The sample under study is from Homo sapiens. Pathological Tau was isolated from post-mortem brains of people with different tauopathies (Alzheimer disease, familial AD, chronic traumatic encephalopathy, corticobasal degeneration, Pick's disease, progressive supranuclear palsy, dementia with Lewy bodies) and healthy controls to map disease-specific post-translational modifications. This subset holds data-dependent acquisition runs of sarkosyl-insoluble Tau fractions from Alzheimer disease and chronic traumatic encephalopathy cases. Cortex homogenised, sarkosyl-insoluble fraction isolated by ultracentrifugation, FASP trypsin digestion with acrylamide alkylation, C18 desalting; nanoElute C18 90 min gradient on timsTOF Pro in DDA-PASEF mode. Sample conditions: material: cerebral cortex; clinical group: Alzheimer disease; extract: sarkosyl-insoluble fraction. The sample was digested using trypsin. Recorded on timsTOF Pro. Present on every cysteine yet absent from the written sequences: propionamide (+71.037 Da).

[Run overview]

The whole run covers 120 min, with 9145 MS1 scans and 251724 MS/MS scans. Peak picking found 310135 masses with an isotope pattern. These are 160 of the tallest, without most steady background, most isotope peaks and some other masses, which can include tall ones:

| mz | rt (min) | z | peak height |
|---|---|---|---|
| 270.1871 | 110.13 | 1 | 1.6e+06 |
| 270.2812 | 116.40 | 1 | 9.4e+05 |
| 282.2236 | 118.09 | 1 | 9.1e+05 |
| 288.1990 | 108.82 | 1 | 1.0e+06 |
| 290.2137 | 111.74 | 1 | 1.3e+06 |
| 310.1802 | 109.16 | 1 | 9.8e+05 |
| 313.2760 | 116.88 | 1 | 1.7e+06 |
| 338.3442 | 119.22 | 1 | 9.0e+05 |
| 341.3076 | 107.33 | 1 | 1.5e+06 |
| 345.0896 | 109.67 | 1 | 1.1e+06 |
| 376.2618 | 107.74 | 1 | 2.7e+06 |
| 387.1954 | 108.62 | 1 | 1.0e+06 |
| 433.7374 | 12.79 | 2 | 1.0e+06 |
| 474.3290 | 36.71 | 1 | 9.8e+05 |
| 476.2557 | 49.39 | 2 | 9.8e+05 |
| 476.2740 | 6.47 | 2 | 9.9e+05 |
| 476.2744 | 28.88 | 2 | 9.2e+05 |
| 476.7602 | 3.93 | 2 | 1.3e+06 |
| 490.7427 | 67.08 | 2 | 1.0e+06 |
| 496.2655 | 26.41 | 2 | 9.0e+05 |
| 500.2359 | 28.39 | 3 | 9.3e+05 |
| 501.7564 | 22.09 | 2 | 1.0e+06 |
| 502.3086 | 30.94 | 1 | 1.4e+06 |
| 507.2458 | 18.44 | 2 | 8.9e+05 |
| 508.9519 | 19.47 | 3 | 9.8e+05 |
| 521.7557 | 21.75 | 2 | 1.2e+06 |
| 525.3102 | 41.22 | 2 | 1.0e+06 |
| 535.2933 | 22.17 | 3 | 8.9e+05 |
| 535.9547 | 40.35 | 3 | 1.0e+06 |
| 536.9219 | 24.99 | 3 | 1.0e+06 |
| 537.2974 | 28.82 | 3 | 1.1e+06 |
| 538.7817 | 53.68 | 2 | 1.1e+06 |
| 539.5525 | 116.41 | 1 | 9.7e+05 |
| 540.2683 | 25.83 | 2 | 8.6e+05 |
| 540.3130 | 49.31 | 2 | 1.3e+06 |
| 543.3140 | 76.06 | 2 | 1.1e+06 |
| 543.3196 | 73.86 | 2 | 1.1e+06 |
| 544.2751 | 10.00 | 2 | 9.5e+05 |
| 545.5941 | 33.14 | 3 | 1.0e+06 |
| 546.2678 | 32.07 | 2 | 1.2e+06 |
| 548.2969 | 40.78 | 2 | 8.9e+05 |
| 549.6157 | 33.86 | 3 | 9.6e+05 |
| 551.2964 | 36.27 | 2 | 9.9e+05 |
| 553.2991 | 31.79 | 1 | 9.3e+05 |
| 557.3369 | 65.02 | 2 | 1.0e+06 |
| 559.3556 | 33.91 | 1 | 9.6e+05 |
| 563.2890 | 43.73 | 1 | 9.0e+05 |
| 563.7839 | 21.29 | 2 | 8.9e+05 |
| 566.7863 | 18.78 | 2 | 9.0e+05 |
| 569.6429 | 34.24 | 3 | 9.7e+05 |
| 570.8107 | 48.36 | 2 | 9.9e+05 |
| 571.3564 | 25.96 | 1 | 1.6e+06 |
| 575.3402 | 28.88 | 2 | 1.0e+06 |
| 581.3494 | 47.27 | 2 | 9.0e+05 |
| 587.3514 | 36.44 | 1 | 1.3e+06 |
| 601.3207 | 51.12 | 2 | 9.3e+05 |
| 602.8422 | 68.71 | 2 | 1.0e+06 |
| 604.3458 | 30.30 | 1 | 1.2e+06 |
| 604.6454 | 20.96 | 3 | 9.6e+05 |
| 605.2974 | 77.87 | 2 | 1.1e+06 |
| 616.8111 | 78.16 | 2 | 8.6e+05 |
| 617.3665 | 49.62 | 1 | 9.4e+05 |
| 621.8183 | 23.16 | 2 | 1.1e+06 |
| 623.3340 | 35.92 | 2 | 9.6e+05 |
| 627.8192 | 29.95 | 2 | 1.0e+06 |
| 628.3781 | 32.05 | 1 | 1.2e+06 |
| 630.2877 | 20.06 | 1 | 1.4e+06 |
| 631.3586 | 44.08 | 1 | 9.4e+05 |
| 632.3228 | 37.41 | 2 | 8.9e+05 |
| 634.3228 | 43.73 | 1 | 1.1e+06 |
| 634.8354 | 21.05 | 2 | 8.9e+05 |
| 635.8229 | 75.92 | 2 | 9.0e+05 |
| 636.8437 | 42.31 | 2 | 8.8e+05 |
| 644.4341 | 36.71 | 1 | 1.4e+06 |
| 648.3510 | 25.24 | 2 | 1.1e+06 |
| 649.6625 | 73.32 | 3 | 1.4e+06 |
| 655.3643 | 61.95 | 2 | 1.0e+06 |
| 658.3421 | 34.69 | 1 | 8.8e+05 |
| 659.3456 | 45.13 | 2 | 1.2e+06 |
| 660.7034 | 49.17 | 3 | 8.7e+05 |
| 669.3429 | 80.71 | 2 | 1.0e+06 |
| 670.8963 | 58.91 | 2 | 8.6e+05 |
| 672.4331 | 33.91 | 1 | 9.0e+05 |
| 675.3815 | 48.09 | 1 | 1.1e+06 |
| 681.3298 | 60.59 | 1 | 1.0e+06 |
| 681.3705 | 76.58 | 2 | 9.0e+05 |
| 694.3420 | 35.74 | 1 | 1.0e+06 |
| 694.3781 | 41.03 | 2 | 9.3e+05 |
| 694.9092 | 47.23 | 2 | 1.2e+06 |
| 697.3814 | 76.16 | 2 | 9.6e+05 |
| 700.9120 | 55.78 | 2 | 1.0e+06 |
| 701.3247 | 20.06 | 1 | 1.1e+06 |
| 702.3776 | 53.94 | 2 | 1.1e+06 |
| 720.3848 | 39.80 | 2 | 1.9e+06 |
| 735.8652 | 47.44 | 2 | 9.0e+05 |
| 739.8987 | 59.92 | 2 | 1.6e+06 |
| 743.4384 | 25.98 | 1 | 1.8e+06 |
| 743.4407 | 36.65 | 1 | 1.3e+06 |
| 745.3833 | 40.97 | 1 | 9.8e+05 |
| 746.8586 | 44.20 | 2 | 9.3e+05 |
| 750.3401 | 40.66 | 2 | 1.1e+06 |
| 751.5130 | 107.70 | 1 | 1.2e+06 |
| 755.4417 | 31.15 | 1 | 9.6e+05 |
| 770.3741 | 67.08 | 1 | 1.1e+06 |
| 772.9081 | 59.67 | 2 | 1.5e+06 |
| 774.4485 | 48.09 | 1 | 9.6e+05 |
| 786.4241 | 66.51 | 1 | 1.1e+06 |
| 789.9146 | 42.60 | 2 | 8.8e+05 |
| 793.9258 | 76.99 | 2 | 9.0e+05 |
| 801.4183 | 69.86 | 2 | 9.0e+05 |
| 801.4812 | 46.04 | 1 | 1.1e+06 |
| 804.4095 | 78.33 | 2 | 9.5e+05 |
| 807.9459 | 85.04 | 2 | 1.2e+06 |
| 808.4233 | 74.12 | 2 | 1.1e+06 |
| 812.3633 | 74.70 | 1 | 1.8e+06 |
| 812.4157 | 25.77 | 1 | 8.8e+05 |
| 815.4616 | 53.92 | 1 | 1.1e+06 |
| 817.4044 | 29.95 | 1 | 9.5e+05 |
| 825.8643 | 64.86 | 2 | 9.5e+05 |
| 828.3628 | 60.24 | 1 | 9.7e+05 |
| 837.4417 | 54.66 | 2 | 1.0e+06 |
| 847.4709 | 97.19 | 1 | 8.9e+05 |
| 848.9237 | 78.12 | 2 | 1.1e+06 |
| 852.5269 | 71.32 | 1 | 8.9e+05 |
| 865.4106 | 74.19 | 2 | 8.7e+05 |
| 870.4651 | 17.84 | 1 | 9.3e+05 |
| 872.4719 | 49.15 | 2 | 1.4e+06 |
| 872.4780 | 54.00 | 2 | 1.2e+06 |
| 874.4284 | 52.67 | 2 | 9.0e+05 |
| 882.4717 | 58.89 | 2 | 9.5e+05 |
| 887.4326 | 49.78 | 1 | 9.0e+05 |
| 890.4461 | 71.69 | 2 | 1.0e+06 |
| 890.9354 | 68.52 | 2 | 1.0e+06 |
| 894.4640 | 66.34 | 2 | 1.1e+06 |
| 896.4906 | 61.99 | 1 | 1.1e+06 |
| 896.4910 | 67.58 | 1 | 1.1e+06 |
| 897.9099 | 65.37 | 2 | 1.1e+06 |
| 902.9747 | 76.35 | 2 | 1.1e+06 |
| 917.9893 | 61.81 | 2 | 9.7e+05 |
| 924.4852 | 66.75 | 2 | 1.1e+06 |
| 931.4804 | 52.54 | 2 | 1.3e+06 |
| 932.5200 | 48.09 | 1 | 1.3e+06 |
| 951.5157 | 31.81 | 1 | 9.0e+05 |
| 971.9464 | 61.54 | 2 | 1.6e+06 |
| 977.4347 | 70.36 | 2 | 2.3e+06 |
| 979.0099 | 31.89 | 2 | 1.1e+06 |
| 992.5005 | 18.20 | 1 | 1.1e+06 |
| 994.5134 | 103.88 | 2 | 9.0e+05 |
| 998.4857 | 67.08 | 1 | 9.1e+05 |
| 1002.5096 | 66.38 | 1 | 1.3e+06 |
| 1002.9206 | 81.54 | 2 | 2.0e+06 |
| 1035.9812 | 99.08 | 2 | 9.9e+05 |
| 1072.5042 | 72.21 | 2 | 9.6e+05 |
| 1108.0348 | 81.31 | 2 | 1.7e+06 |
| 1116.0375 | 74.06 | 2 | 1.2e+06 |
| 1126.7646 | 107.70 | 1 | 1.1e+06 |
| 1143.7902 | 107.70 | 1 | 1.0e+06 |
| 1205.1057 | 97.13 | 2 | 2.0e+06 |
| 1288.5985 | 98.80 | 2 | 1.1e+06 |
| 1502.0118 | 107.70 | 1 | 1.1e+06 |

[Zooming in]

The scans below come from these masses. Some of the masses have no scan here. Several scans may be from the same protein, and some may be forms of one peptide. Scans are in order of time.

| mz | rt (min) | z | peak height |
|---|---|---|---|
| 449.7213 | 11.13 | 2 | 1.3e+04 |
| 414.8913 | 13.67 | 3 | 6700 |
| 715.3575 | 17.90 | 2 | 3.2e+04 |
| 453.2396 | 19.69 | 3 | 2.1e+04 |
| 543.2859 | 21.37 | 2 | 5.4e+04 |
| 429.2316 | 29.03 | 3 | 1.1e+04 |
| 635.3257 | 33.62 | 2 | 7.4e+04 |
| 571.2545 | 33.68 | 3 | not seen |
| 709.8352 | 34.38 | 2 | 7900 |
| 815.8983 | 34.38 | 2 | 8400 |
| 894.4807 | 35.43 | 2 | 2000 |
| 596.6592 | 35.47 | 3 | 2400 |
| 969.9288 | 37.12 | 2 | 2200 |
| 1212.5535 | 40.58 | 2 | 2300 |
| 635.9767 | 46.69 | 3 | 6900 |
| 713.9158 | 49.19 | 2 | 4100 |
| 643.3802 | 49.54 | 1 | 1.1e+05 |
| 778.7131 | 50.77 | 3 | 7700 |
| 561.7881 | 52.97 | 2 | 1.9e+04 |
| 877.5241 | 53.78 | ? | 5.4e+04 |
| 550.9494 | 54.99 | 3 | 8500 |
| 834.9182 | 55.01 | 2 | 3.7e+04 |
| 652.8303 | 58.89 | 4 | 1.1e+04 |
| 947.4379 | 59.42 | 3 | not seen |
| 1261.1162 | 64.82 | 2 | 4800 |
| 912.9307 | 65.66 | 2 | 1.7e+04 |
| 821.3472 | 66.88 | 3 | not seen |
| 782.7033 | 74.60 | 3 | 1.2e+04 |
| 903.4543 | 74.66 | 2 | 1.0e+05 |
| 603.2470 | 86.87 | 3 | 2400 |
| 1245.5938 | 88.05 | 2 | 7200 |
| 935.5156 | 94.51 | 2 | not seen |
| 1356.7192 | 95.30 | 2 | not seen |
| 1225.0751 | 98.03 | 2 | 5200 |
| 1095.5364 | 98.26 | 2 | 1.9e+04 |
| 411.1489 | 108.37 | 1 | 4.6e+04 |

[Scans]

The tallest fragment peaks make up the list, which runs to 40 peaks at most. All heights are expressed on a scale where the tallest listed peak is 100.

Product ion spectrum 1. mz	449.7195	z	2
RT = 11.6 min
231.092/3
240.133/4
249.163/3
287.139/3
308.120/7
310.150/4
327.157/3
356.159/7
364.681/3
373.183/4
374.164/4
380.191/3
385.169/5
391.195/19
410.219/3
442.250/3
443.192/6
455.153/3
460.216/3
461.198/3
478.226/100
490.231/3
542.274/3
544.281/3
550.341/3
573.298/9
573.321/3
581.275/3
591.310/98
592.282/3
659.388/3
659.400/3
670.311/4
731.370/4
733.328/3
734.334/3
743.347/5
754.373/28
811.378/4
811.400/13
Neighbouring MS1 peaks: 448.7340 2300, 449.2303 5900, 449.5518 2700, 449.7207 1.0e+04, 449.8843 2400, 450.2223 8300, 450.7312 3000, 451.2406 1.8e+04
Suggested sequence: SGYLSSER
Probability correct: 99%
Other contenders: none
From: Ezrin (EZR, P15311)
Peak identities: 478.226 -> y4 | 591.310 -> y5 | 754.373 -> y6 | 391.195 -> y3 | 811.400 -> y7 | 573.298 -> y5-H2O | 308.120 -> b3 | 374.164 -> y3-NH3 | 373.183 -> y3-H2O | 461.198 -> y4-NH3 | 460.216 -> y4-H2O | 490.231 -> b5-H2O | 287.139 -> y2-NH3

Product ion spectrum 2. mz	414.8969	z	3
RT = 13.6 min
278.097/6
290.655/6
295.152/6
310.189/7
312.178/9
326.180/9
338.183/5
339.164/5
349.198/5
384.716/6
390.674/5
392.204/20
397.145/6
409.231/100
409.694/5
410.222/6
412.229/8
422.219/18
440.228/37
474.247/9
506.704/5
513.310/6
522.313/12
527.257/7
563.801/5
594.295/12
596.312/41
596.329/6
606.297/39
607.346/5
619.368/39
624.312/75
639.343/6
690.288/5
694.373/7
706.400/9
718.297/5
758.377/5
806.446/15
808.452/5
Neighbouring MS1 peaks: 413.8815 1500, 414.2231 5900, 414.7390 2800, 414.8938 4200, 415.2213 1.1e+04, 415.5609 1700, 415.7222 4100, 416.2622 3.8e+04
Suggested sequence: ERPGPSPLPHR
Probability correct: 99%
Other contenders: none
From: U1 small nuclear ribonucleoprotein 70 kDa (SNRNP70, P08621)
Peak identities: 409.231 -> y3 | 624.312 -> b6 | 596.312 -> a6 | 619.368 -> y5 | 606.297 -> b6-H2O | 440.228 -> b4 | 392.204 -> y3-NH3 | 422.219 -> b4-H2O | 522.313 -> y4 | 312.178 -> y2 | 706.400 -> y6 | 412.229 -> a4 | 310.189 -> y5++ | 295.152 -> y2-NH3

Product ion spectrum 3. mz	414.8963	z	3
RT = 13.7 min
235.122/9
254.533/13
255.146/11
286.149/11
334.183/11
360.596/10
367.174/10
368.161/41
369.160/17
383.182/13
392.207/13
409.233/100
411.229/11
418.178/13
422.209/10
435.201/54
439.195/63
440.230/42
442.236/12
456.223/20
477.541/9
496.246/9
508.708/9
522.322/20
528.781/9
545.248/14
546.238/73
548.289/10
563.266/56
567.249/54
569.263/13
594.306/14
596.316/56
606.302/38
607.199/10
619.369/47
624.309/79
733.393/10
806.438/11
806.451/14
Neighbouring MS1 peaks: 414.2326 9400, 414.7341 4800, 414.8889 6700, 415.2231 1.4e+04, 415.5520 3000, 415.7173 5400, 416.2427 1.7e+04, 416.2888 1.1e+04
Same precursor as scan 2 and at about the same time. The peaks in common include scan 2's b4, b6, y3, y4 and y5.
Suggested sequence: ERPGPSPLPHR
Probability correct: 99%
Other contenders: none
From: U1 small nuclear ribonucleoprotein 70 kDa (SNRNP70, P08621)
Peak identities: 409.233 -> y3 | 624.309 -> b6 | 596.316 -> a6 | 619.369 -> y5 | 440.230 -> b4 | 606.302 -> b6-H2O | 522.322 -> y4 | 392.207 -> y3-NH3 | 286.149 -> b2 | 422.209 -> b4-H2O

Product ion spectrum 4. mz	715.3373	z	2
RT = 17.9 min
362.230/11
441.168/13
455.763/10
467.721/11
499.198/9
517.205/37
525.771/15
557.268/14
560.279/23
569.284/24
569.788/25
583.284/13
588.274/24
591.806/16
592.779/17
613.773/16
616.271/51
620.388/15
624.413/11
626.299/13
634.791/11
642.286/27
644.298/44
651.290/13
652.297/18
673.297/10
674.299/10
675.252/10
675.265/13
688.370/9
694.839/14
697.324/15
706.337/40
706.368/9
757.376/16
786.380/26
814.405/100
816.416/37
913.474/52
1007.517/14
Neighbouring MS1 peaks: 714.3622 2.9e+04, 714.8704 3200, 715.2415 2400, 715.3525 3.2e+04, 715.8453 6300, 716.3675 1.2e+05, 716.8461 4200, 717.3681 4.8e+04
Suggested sequence: YESHVGISSHEGK
Probability correct: 99%
Other contenders: none
From: 1,4-alpha-glucan-branching enzyme (GBE1, Q04446)
Peak identities: 814.405 -> y8 | 913.474 -> y9 | 616.271 -> b5 | 644.298 -> y6 | 706.337 -> parent-H2O++ | 517.205 -> b4 | 642.286 -> b12++ | 786.380 -> b7 | 569.788 -> y11++ isotope | 588.274 -> a5 | 569.284 -> y11++ | 560.279 -> y11-H2O++ | 613.773 -> b11++ | 757.376 -> y7 | 525.771 -> y10++ | 557.268 -> y5 | 673.297 -> b6 | 499.198 -> b4-H2O

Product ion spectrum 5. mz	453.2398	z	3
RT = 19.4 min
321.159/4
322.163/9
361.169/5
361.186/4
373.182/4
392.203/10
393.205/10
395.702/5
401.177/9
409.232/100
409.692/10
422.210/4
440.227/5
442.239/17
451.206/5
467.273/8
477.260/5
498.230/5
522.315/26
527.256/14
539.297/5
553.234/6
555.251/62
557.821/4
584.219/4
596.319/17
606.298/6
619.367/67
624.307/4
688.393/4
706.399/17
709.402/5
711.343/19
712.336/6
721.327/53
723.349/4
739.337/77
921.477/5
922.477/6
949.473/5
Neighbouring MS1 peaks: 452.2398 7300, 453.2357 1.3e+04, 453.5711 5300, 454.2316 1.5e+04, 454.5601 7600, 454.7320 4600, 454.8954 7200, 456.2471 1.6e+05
Against scan 2, the neutral mass is about 115.03 Da heavier. The peaks in common include that scan's y3, y4, y5 and y6. Moved by the same mass: that scan's b4 to 555.251 (b5 here), b6 to 739.337 (b7 here).
Suggested sequence: DERPGPSPLPHR
Probability correct: 99%
Other contenders: none
From: U1 small nuclear ribonucleoprotein 70 kDa (SNRNP70, P08621)
Peak identities: 409.232 -> y3 | 739.337 -> b7 | 619.367 -> y5 | 555.251 -> b5 | 721.327 -> b7-H2O | 522.315 -> y4 | 711.343 -> a7 | 706.399 -> y6 | 527.256 -> a5 | 409.692 -> b8-H2O++ | 392.203 -> y3-NH3 | 401.177 -> b3 | 361.169 -> b7-H2O++ | 498.230 -> b4 | 949.473 -> b9 | 921.477 -> a9 | 440.227 -> int. ERPG | 688.393 -> y6-H2O | 373.182 -> a3

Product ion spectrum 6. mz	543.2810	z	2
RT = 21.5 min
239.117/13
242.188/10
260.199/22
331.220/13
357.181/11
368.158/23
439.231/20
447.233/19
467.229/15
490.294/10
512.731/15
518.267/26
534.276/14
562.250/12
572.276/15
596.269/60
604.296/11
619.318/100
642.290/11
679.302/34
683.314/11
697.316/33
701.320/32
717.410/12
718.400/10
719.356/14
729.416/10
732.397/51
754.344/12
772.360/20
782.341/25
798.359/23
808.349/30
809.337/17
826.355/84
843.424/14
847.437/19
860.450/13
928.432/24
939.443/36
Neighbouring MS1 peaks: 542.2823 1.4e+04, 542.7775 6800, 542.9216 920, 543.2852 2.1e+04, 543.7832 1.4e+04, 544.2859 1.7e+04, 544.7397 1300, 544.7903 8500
Suggested sequence: QQE[-18.0106]VETELK
Probability correct: 35%
Other contenders: none
From: U1 small nuclear ribonucleoprotein 70 kDa (SNRNP70, P08621), if the peptide is right
Peak identities: 619.318 -> y5 | 826.355 -> b7 | 596.269 -> b5 | 939.443 -> b8 | 679.302 -> b6-H2O | 697.316 -> b6 | 808.349 -> b7-H2O | 368.158 -> b3 | 260.199 -> y2 | 439.231 -> a4 | 809.337 -> b7-NH3 | 467.229 -> b4 | 534.276 -> parent-H2O++ | 239.117 -> b2-H2O | 718.400 -> y6 | 242.188 -> y2-H2O | 490.294 -> y4

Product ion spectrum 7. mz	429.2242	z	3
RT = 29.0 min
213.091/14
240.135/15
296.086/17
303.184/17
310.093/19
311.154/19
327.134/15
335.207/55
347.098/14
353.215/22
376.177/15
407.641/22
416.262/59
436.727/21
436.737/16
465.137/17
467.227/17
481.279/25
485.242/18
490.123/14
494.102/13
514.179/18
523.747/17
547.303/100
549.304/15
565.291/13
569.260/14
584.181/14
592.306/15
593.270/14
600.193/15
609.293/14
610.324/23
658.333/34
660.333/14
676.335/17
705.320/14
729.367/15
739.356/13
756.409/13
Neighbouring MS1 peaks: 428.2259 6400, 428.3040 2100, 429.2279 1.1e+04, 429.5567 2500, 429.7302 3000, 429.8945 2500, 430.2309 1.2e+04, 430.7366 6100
Suggested sequence: [-18.0106]-EKLQEEMLQR
Probability correct: 65%
Other contenders: none
From: Vimentin (VIM, P08670), if the peptide is right
Peak identities: 547.303 -> y4 | 416.262 -> y3 | 335.207 -> b3-H2O | 658.333 -> y5-H2O | 481.279 -> b4 | 610.324 -> b5 | 353.215 -> b3 | 676.335 -> y5 | 467.227 -> y7++ | 240.135 -> b2 | 592.306 -> b5-H2O | 739.356 -> b6

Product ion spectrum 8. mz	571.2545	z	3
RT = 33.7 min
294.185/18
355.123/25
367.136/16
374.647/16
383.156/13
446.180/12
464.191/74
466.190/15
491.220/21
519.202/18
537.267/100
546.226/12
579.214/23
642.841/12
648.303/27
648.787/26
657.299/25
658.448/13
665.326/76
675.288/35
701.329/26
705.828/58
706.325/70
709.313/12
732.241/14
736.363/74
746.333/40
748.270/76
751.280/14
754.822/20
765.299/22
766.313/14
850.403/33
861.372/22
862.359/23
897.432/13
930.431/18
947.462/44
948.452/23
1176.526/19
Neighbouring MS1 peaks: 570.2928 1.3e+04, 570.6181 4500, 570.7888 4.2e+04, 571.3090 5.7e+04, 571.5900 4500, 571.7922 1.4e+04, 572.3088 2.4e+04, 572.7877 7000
Suggested sequence: WDPHNDPNAQGDAFK
Probability correct: 99%
Other contenders: none
From: U1 small nuclear ribonucleoprotein 70 kDa (SNRNP70, P08621)
Peak identities: 537.267 -> y5 | 748.270 -> b6-NH3 | 665.326 -> y6 | 464.191 -> int. DPHN | 736.363 -> y7 | 706.325 -> y13++ isotope | 705.828 -> y13++ | 947.462 -> y9 | 675.288 -> int. PHNDPN | 850.403 -> y8 | 648.303 -> y6-NH3 | 648.787 -> y12-NH3++ | 657.299 -> y12++ | 862.359 -> b7 | 765.299 -> b6 | 754.822 -> y14-NH3++ | 1176.526 -> y11 | 930.431 -> y9-NH3 | 294.185 -> y2 | 367.136 -> int. HND | 383.156 -> b6++

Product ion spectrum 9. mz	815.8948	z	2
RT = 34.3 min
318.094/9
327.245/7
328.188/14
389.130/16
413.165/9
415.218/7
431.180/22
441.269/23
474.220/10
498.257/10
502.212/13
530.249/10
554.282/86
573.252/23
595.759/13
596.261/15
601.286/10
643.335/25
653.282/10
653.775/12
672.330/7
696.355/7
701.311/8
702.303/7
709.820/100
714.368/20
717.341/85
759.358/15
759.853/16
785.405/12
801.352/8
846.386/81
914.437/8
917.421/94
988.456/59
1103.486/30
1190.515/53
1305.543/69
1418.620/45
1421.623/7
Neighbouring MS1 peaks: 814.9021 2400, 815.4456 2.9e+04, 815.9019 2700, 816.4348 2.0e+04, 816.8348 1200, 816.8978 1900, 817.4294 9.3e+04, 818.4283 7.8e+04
Suggested sequence: IVLDSDAAEYGGHQR
Probability correct: 99%
Other contenders: none
From: 1,4-alpha-glucan-branching enzyme (GBE1, Q04446)
Peak identities: 709.820 -> y13++ | 917.421 -> y8 | 554.282 -> y5 | 717.341 -> y6 | 846.386 -> y7 | 1305.543 -> y12 | 988.456 -> y9 | 1190.515 -> y11 | 1418.620 -> y13 | 1103.486 -> y10 | 643.335 -> b6 | 441.269 -> b4 | 431.180 -> int. LDSD | 714.368 -> b7 | 389.130 -> int. DSDA | 759.358 -> y14++ | 596.261 -> y11++ isotope | 328.188 -> int. VLD | 595.759 -> y11++ | 785.405 -> b8 | 653.282 -> y12++ | 318.094 -> int. DSD | 914.437 -> b9 | 701.311 -> y13-NH3++ | 415.218 -> int. VLDS | 696.355 -> b7-H2O

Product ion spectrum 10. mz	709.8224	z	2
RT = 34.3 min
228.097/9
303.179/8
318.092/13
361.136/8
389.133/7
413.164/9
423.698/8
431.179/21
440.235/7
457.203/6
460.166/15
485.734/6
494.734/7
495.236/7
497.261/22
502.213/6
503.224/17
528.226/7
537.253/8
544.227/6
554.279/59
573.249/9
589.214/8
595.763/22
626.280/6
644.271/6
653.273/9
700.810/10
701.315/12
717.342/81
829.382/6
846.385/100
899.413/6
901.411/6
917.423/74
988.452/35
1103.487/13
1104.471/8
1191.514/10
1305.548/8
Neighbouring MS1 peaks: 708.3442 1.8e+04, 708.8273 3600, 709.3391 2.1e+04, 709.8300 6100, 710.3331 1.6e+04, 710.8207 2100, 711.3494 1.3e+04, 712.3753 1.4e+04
Against scan 9, this peptide measures about 212.14 Da lighter. The two peak together, so the shorter may have broken off the longer in the ion source. The peaks in common include scan 9's y6, y7, y8, y9, y10, y11++, y12 and y12++. Moved by the same mass: scan 9's b6 to 431.179 (b4 here), b7 to 502.213 (b5 here), b8 to 573.249 (b6 here).
Suggested sequence: LDSDAAEYGGHQR
Probability correct: 99%
Other contenders: none
From: 1,4-alpha-glucan-branching enzyme (GBE1, Q04446)
Peak identities: 846.385 -> y7 | 717.342 -> y6 | 917.423 -> y8 | 554.279 -> y5 | 988.452 -> y9 | 595.763 -> y11++ | 497.261 -> y4 | 431.179 -> b4 | 1103.487 -> y10 | 318.092 -> int. DSD | 701.315 -> parent-H2O++ isotope | 700.810 -> parent-H2O++ | 653.273 -> y12++ | 573.249 -> b6 | 413.164 -> b4-H2O | 537.253 -> y5-NH3 | 1305.548 -> y12 | 303.179 -> y2 | 423.698 -> y7++ | 440.235 -> y3 | 495.236 -> y9++ isotope | 494.734 -> y9++ | 389.133 -> int. DSDA | 502.213 -> b5 | 899.413 -> y8-H2O | 485.734 -> y9-H2O++ | 644.271 -> y12-H2O++

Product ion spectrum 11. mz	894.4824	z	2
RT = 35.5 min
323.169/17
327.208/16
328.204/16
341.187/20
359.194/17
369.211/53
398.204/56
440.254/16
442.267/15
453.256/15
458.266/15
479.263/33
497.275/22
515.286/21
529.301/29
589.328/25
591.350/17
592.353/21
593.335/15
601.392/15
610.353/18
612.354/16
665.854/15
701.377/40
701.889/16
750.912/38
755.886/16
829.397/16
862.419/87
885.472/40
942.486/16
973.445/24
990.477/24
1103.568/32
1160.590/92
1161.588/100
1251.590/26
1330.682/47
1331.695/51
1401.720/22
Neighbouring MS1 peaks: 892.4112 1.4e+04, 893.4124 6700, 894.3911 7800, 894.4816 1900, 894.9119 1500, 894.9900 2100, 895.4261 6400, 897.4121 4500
Suggested sequence: VSTVAGIGIQGTDKEGGAK
Probability correct: 99%
Other contenders: none
From: NHL repeat-containing protein 2 (NHLRC2, Q8NBF2)
Peak identities: 1161.588 -> y12 isotope | 1160.590 -> y12 | 862.419 -> y9 | 369.211 -> b4-H2O | 1331.695 -> y14 isotope | 1330.682 -> y14 | 885.472 -> parent-H2O++ | 701.377 -> y15++ | 750.912 -> y16++ | 1103.568 -> y11 | 589.328 -> y6 | 990.477 -> y10 | 973.445 -> y10-NH3 | 497.275 -> b6-H2O | 1401.720 -> y15 | 515.286 -> b6 | 610.353 -> b7-H2O | 359.194 -> int. STVA | 440.254 -> b5-H2O | 458.266 -> b5 | 665.854 -> y14++

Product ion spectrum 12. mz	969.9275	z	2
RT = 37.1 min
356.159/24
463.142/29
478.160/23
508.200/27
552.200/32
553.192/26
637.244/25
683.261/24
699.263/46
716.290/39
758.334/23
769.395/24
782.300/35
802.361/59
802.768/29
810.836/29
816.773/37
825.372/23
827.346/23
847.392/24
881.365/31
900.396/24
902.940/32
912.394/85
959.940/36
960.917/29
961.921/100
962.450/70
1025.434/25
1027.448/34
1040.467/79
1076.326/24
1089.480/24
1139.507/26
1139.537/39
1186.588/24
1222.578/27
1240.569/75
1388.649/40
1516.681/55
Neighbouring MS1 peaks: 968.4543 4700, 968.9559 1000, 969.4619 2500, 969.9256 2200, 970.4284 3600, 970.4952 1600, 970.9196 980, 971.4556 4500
Suggested sequence: YGDSEFTVQSTTGHCVH
Probability correct: 99%
Other contenders: none
From: Heterogeneous nuclear ribonucleoprotein F (HNRNPF, P52597)
Peak identities: 912.394 -> y8 | 1040.467 -> y9 | 1240.569 -> y11 | 802.361 -> y14++ | 1516.681 -> y13 | 699.263 -> b6 | 1139.537 -> y10 | 782.300 -> b7-H2O | 1027.448 -> b9 | 552.200 -> b5 | 881.365 -> b8-H2O | 960.917 -> parent-H2O++ | 1222.578 -> y11-H2O | 825.372 -> y7

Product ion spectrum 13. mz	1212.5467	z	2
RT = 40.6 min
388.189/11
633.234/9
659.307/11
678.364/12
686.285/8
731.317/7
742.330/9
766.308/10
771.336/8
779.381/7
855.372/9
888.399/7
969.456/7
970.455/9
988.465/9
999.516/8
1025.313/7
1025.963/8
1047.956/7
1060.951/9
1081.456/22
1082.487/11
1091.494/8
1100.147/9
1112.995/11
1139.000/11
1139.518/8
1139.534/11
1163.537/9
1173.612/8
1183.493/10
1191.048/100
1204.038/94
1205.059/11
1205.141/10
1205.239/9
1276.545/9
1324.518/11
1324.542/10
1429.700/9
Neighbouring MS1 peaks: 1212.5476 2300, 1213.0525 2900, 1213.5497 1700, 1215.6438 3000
Suggested sequence: TVETR[+0.9840]DGQVINETSQHHDDLE
Probability correct: 35%
Other contenders: none
From: Vimentin (VIM, P08670), if the peptide is right
Peak identities: 1204.038 -> parent-NH3++ | 1081.456 -> y9 | 1082.487 -> b19++ | 1324.542 -> y11 | 742.330 -> b7-H2O | 970.455 -> b9-NH3 | 888.399 -> b8 | 1047.956 -> y18++ | 969.456 -> b9-H2O

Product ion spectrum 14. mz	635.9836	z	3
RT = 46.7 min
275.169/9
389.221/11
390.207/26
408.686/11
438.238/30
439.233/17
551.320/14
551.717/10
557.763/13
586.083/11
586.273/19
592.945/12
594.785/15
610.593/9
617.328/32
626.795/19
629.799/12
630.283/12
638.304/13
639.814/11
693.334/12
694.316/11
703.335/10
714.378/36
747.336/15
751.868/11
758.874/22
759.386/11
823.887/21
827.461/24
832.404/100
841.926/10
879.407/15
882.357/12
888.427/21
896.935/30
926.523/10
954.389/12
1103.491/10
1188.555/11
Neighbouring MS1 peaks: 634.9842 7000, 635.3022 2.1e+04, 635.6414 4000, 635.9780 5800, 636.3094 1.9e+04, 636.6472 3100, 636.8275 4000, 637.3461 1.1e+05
Suggested sequence: IEFLQSHENQEIYQK
Probability correct: 99%
Other contenders: none
From: Importin subunit alpha-5 (KPNA1, P52294) (or a close relative)
Peak identities: 832.404 -> y13++ | 438.238 -> y3 | 896.935 -> y14++ | 390.207 -> b3 | 758.874 -> y12++ | 888.427 -> y14-NH3++ | 823.887 -> y13-NH3++ | 586.273 -> y9-NH3++ | 594.785 -> y9++ | 551.320 -> y4 | 638.304 -> y10++ | 629.799 -> y10-NH3++ | 693.334 -> y11-H2O++ | 389.221 -> int. FLQ | 1188.555 -> y9 | 275.169 -> y2

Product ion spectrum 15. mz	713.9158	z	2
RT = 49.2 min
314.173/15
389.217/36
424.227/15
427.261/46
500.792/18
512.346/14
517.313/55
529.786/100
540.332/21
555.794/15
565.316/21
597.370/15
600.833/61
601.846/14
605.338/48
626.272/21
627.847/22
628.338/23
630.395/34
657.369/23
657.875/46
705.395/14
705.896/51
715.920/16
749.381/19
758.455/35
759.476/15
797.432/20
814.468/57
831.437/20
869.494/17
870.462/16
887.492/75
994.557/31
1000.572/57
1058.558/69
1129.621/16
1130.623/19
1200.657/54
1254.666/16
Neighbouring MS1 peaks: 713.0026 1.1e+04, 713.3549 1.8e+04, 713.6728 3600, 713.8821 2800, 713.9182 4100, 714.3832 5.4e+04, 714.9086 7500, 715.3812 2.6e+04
Suggested sequence: LLAELEQLKGQGK
Probability correct: 99%
Other contenders: none
From: Vimentin (VIM, P08670)
Peak identities: 887.492 -> y8 | 600.833 -> y11++ | 1000.572 -> y9 | 517.313 -> y5 | 1200.657 -> y11 | 427.261 -> b4 | 389.217 -> y4 | 758.455 -> y7 | 630.395 -> y6 | 657.369 -> y12++ | 540.332 -> b5 | 565.316 -> y10++ | 797.432 -> b7 | 1130.623 -> y10 isotope | 500.792 -> y9++ | 869.494 -> y8-H2O | 870.462 -> y8-NH3 | 1129.621 -> y10 | 314.173 -> int. LAE | 512.346 -> a5 | 705.395 -> parent-NH3++

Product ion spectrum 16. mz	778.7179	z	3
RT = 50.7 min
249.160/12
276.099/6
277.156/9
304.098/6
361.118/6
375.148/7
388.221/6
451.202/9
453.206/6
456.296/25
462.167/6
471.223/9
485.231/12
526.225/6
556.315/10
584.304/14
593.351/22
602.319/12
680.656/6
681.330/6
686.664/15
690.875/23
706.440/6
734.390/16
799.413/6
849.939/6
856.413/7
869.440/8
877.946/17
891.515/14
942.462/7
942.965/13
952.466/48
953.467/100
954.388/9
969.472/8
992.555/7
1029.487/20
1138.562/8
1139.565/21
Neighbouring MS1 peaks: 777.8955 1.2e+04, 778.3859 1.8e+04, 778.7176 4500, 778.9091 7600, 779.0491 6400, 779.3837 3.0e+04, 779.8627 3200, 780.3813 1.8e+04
Suggested sequence: YLCEGTESPYQTGQLHPAIR
Probability correct: 99%
Other contenders: none
From: Receptor-type tyrosine-protein phosphatase kappa (PTPRK, Q15262)
Peak identities: 456.296 -> y4 | 690.875 -> y12++ | 593.351 -> y5 | 1029.487 -> y18++ | 877.946 -> y16++ | 734.390 -> y13++ | 686.664 -> y18+++ | 891.515 -> y8 | 942.965 -> y17++ isotope | 249.160 -> a2 | 954.388 -> b8 | 451.202 -> b3 | 277.156 -> b2 | 869.440 -> y16-NH3++ | 992.555 -> y9 | 942.462 -> y17++ | 462.167 -> int. CEGT | 361.118 -> int. CEG | 706.440 -> y6

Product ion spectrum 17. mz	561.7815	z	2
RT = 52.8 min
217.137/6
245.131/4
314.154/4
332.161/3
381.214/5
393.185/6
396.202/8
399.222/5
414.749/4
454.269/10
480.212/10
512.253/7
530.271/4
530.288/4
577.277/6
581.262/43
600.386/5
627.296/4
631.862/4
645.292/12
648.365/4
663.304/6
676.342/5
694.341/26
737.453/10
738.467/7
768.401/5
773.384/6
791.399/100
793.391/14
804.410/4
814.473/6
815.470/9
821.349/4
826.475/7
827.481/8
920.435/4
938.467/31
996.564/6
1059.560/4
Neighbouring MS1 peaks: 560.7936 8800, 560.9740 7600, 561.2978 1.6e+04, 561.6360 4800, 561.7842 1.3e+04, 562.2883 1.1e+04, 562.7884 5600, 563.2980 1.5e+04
Suggested sequence: SPFPLTSMDK
Probability correct: 99%
Other contenders: none
From: Gephyrin (GPHN, Q9NQX3)
Peak identities: 791.399 -> y7 | 581.262 -> y5 | 938.467 -> y8 | 694.341 -> y6 | 645.292 -> int. PLTSMD | 480.212 -> y4 | 396.202 -> y7++ | 773.384 -> y7-H2O | 393.185 -> y3 | 676.342 -> y6-H2O | 399.222 -> int. PLTS | 314.154 -> b3-H2O | 245.131 -> int. PF | 332.161 -> b3

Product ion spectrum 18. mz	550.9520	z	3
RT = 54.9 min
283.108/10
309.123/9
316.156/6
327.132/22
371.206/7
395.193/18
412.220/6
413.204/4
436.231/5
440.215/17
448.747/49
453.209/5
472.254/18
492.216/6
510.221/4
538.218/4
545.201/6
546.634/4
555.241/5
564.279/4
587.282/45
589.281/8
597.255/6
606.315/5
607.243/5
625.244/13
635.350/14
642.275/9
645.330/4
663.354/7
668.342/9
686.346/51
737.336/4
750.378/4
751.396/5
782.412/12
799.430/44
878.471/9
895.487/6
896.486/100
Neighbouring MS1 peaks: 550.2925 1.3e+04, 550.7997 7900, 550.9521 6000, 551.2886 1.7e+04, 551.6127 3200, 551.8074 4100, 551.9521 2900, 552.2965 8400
Suggested sequence: [-18.0106]-ETNLDSLPLVDTHSK
Probability correct: 75%
Other contenders: none
From: Vimentin (VIM, P08670), if the peptide is right
Peak identities: 896.486 -> y8 | 686.346 -> y6 | 448.747 -> y8++ | 587.282 -> y5 | 799.430 -> y7 | 327.132 -> b3 | 472.254 -> y4 | 440.215 -> b4 | 625.244 -> b6-NH3 | 782.412 -> y7-NH3 | 878.471 -> y8-H2O | 309.123 -> b3-H2O | 642.275 -> b6 | 668.342 -> y6-H2O | 371.206 -> y3 | 412.220 -> a4 | 453.209 -> int. VDTH | 606.315 -> y11++ | 555.241 -> b5 | 737.336 -> b7-H2O | 413.204 -> int. DSLP | 538.218 -> b5-NH3

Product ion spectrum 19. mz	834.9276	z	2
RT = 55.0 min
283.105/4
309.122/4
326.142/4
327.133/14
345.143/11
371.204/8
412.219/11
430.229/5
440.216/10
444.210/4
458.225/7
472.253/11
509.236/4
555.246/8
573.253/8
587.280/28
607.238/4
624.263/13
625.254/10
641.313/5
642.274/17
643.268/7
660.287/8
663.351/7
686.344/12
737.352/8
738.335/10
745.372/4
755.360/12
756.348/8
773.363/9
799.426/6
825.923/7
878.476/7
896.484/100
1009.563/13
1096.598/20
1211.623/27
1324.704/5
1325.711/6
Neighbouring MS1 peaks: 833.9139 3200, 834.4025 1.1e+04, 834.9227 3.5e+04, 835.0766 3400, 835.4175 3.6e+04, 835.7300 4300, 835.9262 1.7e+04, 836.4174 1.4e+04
Suggested sequence: ETNLDSLPLVDTHSK
Probability correct: 99%
Other contenders: none
From: Vimentin (VIM, P08670)
Peak identities: 896.484 -> y8 | 587.280 -> y5 | 1211.623 -> y11 | 1096.598 -> y10 | 642.274 -> b6-H2O | 327.133 -> b3-H2O | 1009.563 -> y9 | 755.360 -> b7-H2O | 686.344 -> y6 | 472.253 -> y4 | 345.143 -> b3 | 440.216 -> b4-H2O | 773.363 -> b7 | 573.253 -> b5 | 371.204 -> y3 | 555.246 -> b5-H2O | 756.348 -> b7-NH3 | 660.287 -> b6 | 825.923 -> parent-H2O++ | 878.476 -> y8-H2O | 458.225 -> b4 | 643.268 -> b6-NH3 | 799.426 -> y7 | 1325.711 -> y12 isotope | 1324.704 -> y12 | 430.229 -> a4 | 444.210 -> int. TNLD | 745.372 -> a7

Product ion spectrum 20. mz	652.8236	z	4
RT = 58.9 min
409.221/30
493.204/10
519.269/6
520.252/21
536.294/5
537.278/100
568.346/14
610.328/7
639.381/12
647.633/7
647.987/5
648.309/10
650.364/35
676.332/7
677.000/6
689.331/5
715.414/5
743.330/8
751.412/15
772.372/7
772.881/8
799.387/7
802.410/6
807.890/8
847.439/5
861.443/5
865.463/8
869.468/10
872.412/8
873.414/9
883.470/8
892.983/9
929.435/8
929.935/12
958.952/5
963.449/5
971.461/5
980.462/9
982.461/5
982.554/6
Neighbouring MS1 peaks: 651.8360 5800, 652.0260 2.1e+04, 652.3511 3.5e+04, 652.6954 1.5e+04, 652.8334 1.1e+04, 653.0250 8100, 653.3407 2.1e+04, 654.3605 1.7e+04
Suggested sequence: EKLQEEMLQREEAENTLQSFR
Probability correct: 90%
Other contenders: none
From: Vimentin (VIM, P08670)
Peak identities: 537.278 -> y4 | 650.364 -> y5 | 409.221 -> y3 | 520.252 -> y4-NH3 | 751.412 -> y6 | 929.935 -> b15++ isotope | 648.309 -> parent-H2O++++ | 872.412 -> b14++ | 929.435 -> b15++ | 865.463 -> y7 | 807.890 -> b13++ | 772.372 -> b12++ | 799.387 -> b13-NH3++ | 610.328 -> b5-H2O | 519.269 -> y4-H2O | 971.461 -> b16-NH3++ | 982.461 -> y16-NH3++ | 847.439 -> y7-H2O
Probably co-isolated: VAPEEHPVLLTEAPLNPK, 3+, precursor 652.03. Ions: 568.346 -> y5 | 639.381 -> y6 | 869.468 -> y8 | 982.554 -> y9

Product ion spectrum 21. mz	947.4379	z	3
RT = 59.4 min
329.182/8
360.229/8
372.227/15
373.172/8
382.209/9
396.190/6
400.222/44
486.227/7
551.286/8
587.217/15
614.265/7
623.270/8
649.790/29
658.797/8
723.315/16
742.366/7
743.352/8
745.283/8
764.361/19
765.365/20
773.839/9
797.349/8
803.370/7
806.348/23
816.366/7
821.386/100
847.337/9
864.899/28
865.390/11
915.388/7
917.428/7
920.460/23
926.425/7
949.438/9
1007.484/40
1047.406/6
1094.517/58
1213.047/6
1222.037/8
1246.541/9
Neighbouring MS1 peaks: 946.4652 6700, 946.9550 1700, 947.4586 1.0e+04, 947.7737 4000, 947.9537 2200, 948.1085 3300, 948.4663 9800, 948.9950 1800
Suggested sequence: SAGLAPDCEASATAETTVSSVGTCE[+14.0157]AAGK
Probability correct: 25%
Other contenders: SAGLAPDCEASATAETTVSSVGTCEAAGK[+14.0157] [10%]
From: Adenosine 5'-monophosphoramidase HINT3 (HINT3, Q9NQE9), if the peptide is right
Peak identities under the best match: 821.386 -> y8 | 1094.517 -> y11 | 400.222 -> b5 | 1007.484 -> y10 | 920.460 -> y9 | 764.361 -> y7 | 587.217 -> int. PDCEA | 372.227 -> a5 | 382.209 -> b5-H2O | 329.182 -> b4 | 373.172 -> int. ATAE | 803.370 -> y8-H2O | 915.388 -> b9

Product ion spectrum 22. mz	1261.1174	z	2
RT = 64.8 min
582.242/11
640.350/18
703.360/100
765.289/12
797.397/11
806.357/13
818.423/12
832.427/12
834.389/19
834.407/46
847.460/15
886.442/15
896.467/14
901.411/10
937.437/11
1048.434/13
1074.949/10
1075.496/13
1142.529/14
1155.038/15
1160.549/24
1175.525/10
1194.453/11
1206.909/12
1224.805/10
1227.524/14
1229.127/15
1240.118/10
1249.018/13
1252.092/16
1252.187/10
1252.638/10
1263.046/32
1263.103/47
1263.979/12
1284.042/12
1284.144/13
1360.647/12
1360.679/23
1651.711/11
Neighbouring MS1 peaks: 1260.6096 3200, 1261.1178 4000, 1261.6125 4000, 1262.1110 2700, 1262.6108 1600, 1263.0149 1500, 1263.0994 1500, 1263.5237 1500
Suggested sequence: FIIGESQAGEQPTQTVMPGQVM[+15.9949]R with an M+1 precursor
Probability correct: 55%
Other contenders: none
From: Gephyrin (GPHN, Q9NQX3), if the peptide is right
Peak identities: 703.360 -> y6 | 1160.549 -> b11 | 1360.679 -> y12 | 834.389 -> y7 | 1252.092 -> parent-NH3++ | 886.442 -> b9-NH3 | 1142.529 -> b11-H2O | 937.437 -> y17++

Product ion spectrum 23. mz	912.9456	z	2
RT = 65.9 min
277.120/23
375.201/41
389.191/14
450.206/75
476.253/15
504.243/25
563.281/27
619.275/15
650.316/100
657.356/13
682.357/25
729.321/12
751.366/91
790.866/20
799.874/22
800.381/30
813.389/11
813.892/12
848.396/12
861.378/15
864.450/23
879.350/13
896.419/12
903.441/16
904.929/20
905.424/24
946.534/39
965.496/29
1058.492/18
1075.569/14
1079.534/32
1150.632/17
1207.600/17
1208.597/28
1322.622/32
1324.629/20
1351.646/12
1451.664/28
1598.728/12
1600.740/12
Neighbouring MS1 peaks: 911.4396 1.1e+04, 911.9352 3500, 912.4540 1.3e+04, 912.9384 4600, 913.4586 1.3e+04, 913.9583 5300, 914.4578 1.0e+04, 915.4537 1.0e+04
Suggested sequence: VTCVEM[+15.9949]EPLAEYVVR
Probability correct: 60%
Other contenders: none
From: Receptor-type tyrosine-protein phosphatase kappa (PTPRK, Q15262), if the peptide is right
Peak identities: 946.534 -> y8 | 1075.569 -> y9 | 879.350 -> b7 | 1351.646 -> y11
Probably co-isolated: NLFEDQNTLTSICEK, 2+, precursor 913.44. Ions: 375.201 -> b3 | 504.243 -> b4 | 619.275 -> b5 | 650.316 -> y5 | 751.366 -> y6 | 861.378 -> b7 | 864.450 -> y7 | 965.496 -> y8 | 1079.534 -> y9 | 1207.600 -> y10 | 1322.622 -> y11 | 1451.664 -> y12 | 1598.728 -> y13

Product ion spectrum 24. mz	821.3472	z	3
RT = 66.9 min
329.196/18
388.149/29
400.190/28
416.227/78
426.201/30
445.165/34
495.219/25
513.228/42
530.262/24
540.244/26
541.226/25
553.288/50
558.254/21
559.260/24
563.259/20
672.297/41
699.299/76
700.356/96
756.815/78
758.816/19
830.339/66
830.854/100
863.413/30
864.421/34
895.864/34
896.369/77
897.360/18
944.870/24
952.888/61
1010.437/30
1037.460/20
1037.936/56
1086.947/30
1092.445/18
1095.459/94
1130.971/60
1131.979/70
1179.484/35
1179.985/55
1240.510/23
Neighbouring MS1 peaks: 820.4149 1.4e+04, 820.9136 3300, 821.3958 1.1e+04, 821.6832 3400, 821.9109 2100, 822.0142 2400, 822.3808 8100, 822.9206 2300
Suggested sequence: NSADGLNMFDGTDSCYFHSGPR
Probability correct: 99%
Other contenders: none
From: 1,4-alpha-glucan-branching enzyme (GBE1, Q04446)
Peak identities: 700.356 -> y6 | 1095.459 -> y19++ | 416.227 -> y4 | 756.815 -> y13++ | 699.299 -> y12++ | 830.339 -> y14++ | 952.888 -> y16++ | 1130.971 -> y20++ | 1037.936 -> y18++ | 553.288 -> y5 | 672.297 -> b7 | 895.864 -> y15++ | 445.165 -> b5 | 1086.947 -> y19-NH3++ | 863.413 -> y7 | 388.149 -> b4 | 540.244 -> b6-H2O | 541.226 -> b6-NH3 | 530.262 -> a6 | 558.254 -> b6 | 1037.460 -> y8 | 329.196 -> y3

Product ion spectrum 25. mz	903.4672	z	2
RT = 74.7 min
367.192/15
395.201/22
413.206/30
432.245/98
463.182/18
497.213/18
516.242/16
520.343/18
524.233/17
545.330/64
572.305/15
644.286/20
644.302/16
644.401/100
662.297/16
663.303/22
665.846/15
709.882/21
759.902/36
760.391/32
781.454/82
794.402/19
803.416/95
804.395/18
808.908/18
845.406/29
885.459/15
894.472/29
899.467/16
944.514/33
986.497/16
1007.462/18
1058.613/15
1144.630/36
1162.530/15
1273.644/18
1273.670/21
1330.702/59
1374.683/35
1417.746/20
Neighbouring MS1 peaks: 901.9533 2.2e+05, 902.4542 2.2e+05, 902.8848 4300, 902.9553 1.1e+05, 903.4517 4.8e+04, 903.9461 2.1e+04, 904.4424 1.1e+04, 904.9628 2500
Suggested sequence: SLSTSGESLYHVLGLDK
Probability correct: 99%
Other contenders: none
From: DnaJ homolog subfamily C member 5 (DNAJC5, Q9H3Z4)
Peak identities: 644.401 -> y6 | 432.245 -> y4 | 803.416 -> y15++ | 781.454 -> y7 | 545.330 -> y5 | 1330.702 -> y12 | 759.902 -> y14++ | 1144.630 -> y10 | 1374.683 -> b13 | 944.514 -> y8 | 894.472 -> parent-H2O++ | 1273.670 -> y11 | 644.286 -> b7-H2O | 1417.746 -> y13 | 794.402 -> y15-H2O++ | 1007.462 -> b10-H2O | 662.297 -> b7 | 1162.530 -> b11 | 665.846 -> y12++

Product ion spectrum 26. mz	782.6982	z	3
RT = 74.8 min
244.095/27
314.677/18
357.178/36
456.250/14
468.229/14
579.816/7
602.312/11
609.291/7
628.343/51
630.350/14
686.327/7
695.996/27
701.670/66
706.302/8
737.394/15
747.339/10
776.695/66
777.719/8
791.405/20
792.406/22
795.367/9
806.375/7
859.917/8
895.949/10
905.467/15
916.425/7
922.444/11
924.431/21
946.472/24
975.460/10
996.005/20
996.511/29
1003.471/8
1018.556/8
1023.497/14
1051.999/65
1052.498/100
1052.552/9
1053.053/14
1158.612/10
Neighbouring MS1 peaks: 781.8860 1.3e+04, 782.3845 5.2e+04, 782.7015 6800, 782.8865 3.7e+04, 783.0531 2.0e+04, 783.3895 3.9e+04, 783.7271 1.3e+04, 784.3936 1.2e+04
Suggested sequence: QDPGTELLHCENEDLICFK
Probability correct: 90%
Other contenders: none
From: Adenosine 5'-monophosphoramidase HINT3 (HINT3, Q9NQE9)
Peak identities: 1052.498 -> y17++ isotope | 701.670 -> y17+++ | 776.695 -> parent-H2O+++ | 1051.999 -> y17++ | 244.095 -> b2 | 924.431 -> y14++ | 791.405 -> y6-H2O | 468.229 -> y3 | 1003.471 -> y16++ | 859.917 -> y13++

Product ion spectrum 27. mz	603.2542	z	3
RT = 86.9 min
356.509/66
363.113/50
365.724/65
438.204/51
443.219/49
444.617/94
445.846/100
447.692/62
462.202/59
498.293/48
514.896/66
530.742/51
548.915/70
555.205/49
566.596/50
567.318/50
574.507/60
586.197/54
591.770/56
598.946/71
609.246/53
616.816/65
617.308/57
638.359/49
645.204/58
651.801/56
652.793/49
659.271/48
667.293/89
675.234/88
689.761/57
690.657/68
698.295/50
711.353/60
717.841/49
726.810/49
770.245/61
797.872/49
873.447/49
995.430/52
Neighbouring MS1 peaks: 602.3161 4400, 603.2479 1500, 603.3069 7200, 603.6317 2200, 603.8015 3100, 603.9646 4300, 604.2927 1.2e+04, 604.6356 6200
Suggested sequence: unknown

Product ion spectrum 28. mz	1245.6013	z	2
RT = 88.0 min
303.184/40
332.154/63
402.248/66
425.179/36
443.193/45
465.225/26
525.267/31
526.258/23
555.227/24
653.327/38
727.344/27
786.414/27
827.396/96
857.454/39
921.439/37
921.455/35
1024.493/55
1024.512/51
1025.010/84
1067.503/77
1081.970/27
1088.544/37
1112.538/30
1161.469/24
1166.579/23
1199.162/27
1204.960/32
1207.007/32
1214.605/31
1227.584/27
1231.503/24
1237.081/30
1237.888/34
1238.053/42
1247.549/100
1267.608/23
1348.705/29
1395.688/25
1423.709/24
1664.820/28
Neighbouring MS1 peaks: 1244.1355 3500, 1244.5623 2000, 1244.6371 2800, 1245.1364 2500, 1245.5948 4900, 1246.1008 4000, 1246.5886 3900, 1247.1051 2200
Suggested sequence: GEQQPISSPWDVVFGTSGSEVQR
Probability correct: 90%
Other contenders: none
From: NHL repeat-containing protein 2 (NHLRC2, Q8NBF2)
Peak identities: 827.396 -> b8 | 1025.010 -> y19++ isotope | 1067.503 -> y10 | 402.248 -> y3 | 1024.512 -> y19++ | 443.193 -> b4 | 303.184 -> y2 | 653.327 -> b6 | 1088.544 -> y20++ | 425.179 -> b4-H2O | 1237.081 -> parent-NH3++ | 1423.709 -> b13 | 1166.579 -> y11

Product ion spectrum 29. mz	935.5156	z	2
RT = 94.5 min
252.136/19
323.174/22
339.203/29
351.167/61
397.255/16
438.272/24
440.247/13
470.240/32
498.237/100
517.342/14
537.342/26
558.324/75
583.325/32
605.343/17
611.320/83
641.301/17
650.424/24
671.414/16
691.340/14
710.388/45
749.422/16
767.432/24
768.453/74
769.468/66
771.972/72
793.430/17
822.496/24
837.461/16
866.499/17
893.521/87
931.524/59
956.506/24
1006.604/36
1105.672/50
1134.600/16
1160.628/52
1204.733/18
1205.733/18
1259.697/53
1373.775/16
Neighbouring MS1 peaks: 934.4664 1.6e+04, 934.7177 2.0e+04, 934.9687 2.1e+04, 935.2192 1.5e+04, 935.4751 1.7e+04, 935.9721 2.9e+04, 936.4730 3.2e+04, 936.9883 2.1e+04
Suggested sequence: [-17.0265]-QPAAFIVTQYPLPNTVK
Probability correct: 99%
Other contenders: none
From: Receptor-type tyrosine-protein phosphatase kappa (PTPRK, Q15262)
Peak identities: 498.237 -> b5 | 611.320 -> b6 | 558.324 -> y5 | 768.453 -> y7 | 351.167 -> b4 | 931.524 -> y8 | 1259.697 -> y11 | 1160.628 -> y10 | 710.388 -> b7 | 583.325 -> a6 | 470.240 -> a5 | 323.174 -> a4 | 252.136 -> a3 | 793.430 -> b8-H2O | 671.414 -> y6

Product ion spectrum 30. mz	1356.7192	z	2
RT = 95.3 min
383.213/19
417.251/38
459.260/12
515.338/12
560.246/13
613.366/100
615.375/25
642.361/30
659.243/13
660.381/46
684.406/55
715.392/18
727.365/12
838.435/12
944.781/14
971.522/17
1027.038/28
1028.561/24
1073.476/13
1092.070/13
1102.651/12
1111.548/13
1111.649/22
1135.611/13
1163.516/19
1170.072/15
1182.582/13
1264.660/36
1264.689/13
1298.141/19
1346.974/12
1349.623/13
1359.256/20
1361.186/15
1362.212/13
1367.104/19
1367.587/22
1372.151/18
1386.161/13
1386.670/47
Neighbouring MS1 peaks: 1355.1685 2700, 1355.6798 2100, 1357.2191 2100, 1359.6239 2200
Suggested sequence: AILFSQPLQITDTQQGCIAPVELR
Probability correct: 90%
Other contenders: none
From: NHL repeat-containing protein 2 (NHLRC2, Q8NBF2)
Peak identities: 613.366 -> y5 | 684.406 -> y6 | 660.381 -> b6 | 417.251 -> y3 | 1264.660 -> y22++ | 642.361 -> b6-H2O | 1027.038 -> y18++ | 1028.561 -> y9 | 1111.649 -> b10 | 971.522 -> y8

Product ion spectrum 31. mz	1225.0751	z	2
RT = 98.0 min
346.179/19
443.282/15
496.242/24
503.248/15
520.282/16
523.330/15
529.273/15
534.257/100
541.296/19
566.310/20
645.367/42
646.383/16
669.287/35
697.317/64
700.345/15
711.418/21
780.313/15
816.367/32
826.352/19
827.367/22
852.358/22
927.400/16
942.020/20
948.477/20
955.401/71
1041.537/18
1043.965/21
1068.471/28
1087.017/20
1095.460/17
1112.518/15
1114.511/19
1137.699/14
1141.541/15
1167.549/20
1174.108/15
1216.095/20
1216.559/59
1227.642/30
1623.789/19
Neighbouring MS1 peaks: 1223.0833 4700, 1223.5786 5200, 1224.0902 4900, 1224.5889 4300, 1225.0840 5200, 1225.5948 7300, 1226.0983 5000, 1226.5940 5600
Suggested sequence: LYSLSVDNFNEVLEEYPMMR
Probability correct: 90%
Other contenders: none
From: Potassium/sodium hyperpolarization-activated cyclic nucleotide-gated channel 1 (HCN1, O60741) (or a close relative)
Peak identities: 534.257 -> y4 | 955.401 -> y7 | 697.317 -> y5 | 1216.559 -> parent-NH3++ | 645.367 -> b6-H2O | 1068.471 -> y8 | 827.367 -> y13-H2O++ | 1087.017 -> y18++ | 1167.549 -> y9 | 826.352 -> y6 | 346.179 -> b3-H2O | 1623.789 -> b14

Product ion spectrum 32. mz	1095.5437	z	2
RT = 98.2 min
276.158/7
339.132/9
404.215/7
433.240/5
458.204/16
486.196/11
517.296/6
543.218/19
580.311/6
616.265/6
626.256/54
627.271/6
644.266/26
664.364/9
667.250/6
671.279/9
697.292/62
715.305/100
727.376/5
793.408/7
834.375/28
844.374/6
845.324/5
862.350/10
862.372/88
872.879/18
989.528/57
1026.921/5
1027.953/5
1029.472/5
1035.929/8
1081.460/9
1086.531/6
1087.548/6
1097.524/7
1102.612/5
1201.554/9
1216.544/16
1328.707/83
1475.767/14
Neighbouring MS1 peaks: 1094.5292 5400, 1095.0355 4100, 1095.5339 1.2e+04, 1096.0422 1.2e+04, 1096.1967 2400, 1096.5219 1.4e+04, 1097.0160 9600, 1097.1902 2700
Suggested sequence: APGMEGTAALHGDSPARPQQAK
Probability correct: 55%
Other contenders: none
From: Transforming acidic coiled-coil-containing protein 2 (TACC2, O95359), if the peptide is right
Peak identities: 715.305 -> b8 | 697.292 -> b8-H2O | 626.256 -> b7-H2O | 644.266 -> b7 | 543.218 -> b6 | 458.204 -> a5 | 1475.767 -> y14 | 486.196 -> b5 | 1086.531 -> parent-H2O++

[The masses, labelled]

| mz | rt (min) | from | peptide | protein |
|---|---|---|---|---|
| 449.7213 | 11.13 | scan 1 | SGYLSSER | EZR |
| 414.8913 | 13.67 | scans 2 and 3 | ERPGPSPLPHR | SNRNP70 |
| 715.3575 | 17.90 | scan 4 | YESHVGISSHEGK | GBE1 |
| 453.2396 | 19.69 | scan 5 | DERPGPSPLPHR | SNRNP70 |
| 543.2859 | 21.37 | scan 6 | QQE[-18.0106]VETELK (only a guess) | SNRNP70, if the peptide is right |
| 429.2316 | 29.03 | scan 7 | [-18.0106]-EKLQEEMLQR (uncertain) | VIM, if the peptide is right |
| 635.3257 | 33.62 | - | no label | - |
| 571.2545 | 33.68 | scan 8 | WDPHNDPNAQGDAFK | SNRNP70 |
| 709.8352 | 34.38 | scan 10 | LDSDAAEYGGHQR | GBE1 |
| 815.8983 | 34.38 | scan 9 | IVLDSDAAEYGGHQR | GBE1 |
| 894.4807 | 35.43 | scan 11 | VSTVAGIGIQGTDKEGGAK | NHLRC2 |
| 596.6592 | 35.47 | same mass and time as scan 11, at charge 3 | VSTVAGIGIQGTDKEGGAK | NHLRC2 |
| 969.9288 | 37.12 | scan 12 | YGDSEFTVQSTTGHCVH | HNRNPF |
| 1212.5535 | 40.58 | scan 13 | TVETR[+0.9840]DGQVINETSQHHDDLE (only a guess) | VIM, if the peptide is right |
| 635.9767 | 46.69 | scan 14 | IEFLQSHENQEIYQK | KPNA1 (or a close relative) |
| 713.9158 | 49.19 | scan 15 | LLAELEQLKGQGK | VIM |
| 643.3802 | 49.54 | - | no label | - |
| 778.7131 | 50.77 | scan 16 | YLCEGTESPYQTGQLHPAIR | PTPRK |
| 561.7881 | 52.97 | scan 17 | SPFPLTSMDK | GPHN |
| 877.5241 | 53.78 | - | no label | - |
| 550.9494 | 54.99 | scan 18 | [-18.0106]-ETNLDSLPLVDTHSK (uncertain) | VIM, if the peptide is right |
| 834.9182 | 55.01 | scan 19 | ETNLDSLPLVDTHSK | VIM |
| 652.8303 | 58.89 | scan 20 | EKLQEEMLQREEAENTLQSFR | VIM |
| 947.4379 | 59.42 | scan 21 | SAGLAPDCEASATAETTVSSVGTCE[+14.0157]AAGK (only a guess) | HINT3, if the peptide is right |
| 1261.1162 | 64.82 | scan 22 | FIIGESQAGEQPTQTVMPGQVM[+15.9949]R with an M+1 precursor (uncertain) | GPHN, if the peptide is right |
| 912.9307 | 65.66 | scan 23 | VTCVEM[+15.9949]EPLAEYVVR (uncertain) | PTPRK, if the peptide is right |
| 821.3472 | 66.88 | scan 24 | NSADGLNMFDGTDSCYFHSGPR | GBE1 |
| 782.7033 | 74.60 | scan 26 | QDPGTELLHCENEDLICFK | HINT3 |
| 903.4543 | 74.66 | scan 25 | SLSTSGESLYHVLGLDK | DNAJC5 |
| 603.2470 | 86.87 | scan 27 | no label | - |
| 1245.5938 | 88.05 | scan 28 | GEQQPISSPWDVVFGTSGSEVQR | NHLRC2 |
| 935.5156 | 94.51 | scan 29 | [-17.0265]-QPAAFIVTQYPLPNTVK | PTPRK |
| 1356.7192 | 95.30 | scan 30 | AILFSQPLQITDTQQGCIAPVELR | NHLRC2 |
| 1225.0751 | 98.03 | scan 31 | LYSLSVDNFNEVLEEYPMMR | HCN1 (or a close relative) |
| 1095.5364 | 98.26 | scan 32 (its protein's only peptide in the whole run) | APGMEGTAALHGDSPARPQQAK (uncertain) | TACC2, if the peptide is right (rests on one peptide) |
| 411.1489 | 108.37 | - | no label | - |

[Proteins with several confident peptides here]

- Scans 2, 3, 5 and 8: 3 peptides of U1 small nuclear ribonucleoprotein 70 kDa (SNRNP70, P08621). These scans cover residues 89-103 and 220-231 of its 437 residues. Scan 6 may belong here too.
- Scans 4, 9, 10 and 24: 4 peptides of 1,4-alpha-glucan-branching enzyme (GBE1, Q04446). These scans cover residues 200-212, 295-316 and 648-662 of its 702 residues.
- Scans 11, 28 and 30: 3 peptides of NHL repeat-containing protein 2 (NHLRC2, Q8NBF2). These scans cover residues 311-352 and 700-723 of its 726 residues.
- Scans 15, 19 and 20: 3 peptides of Vimentin (VIM, P08670). These scans cover residues 131-143, 187-207 and 425-439 of its 466 residues. Scans 7, 13 and 18 may belong here too.
- Scans 16 and 29: 2 peptides of Receptor-type tyrosine-protein phosphatase kappa (PTPRK, Q15262). These scans cover residues 849-868 and 1240-1256 of its 1439 residues. Scan 23 may belong here too.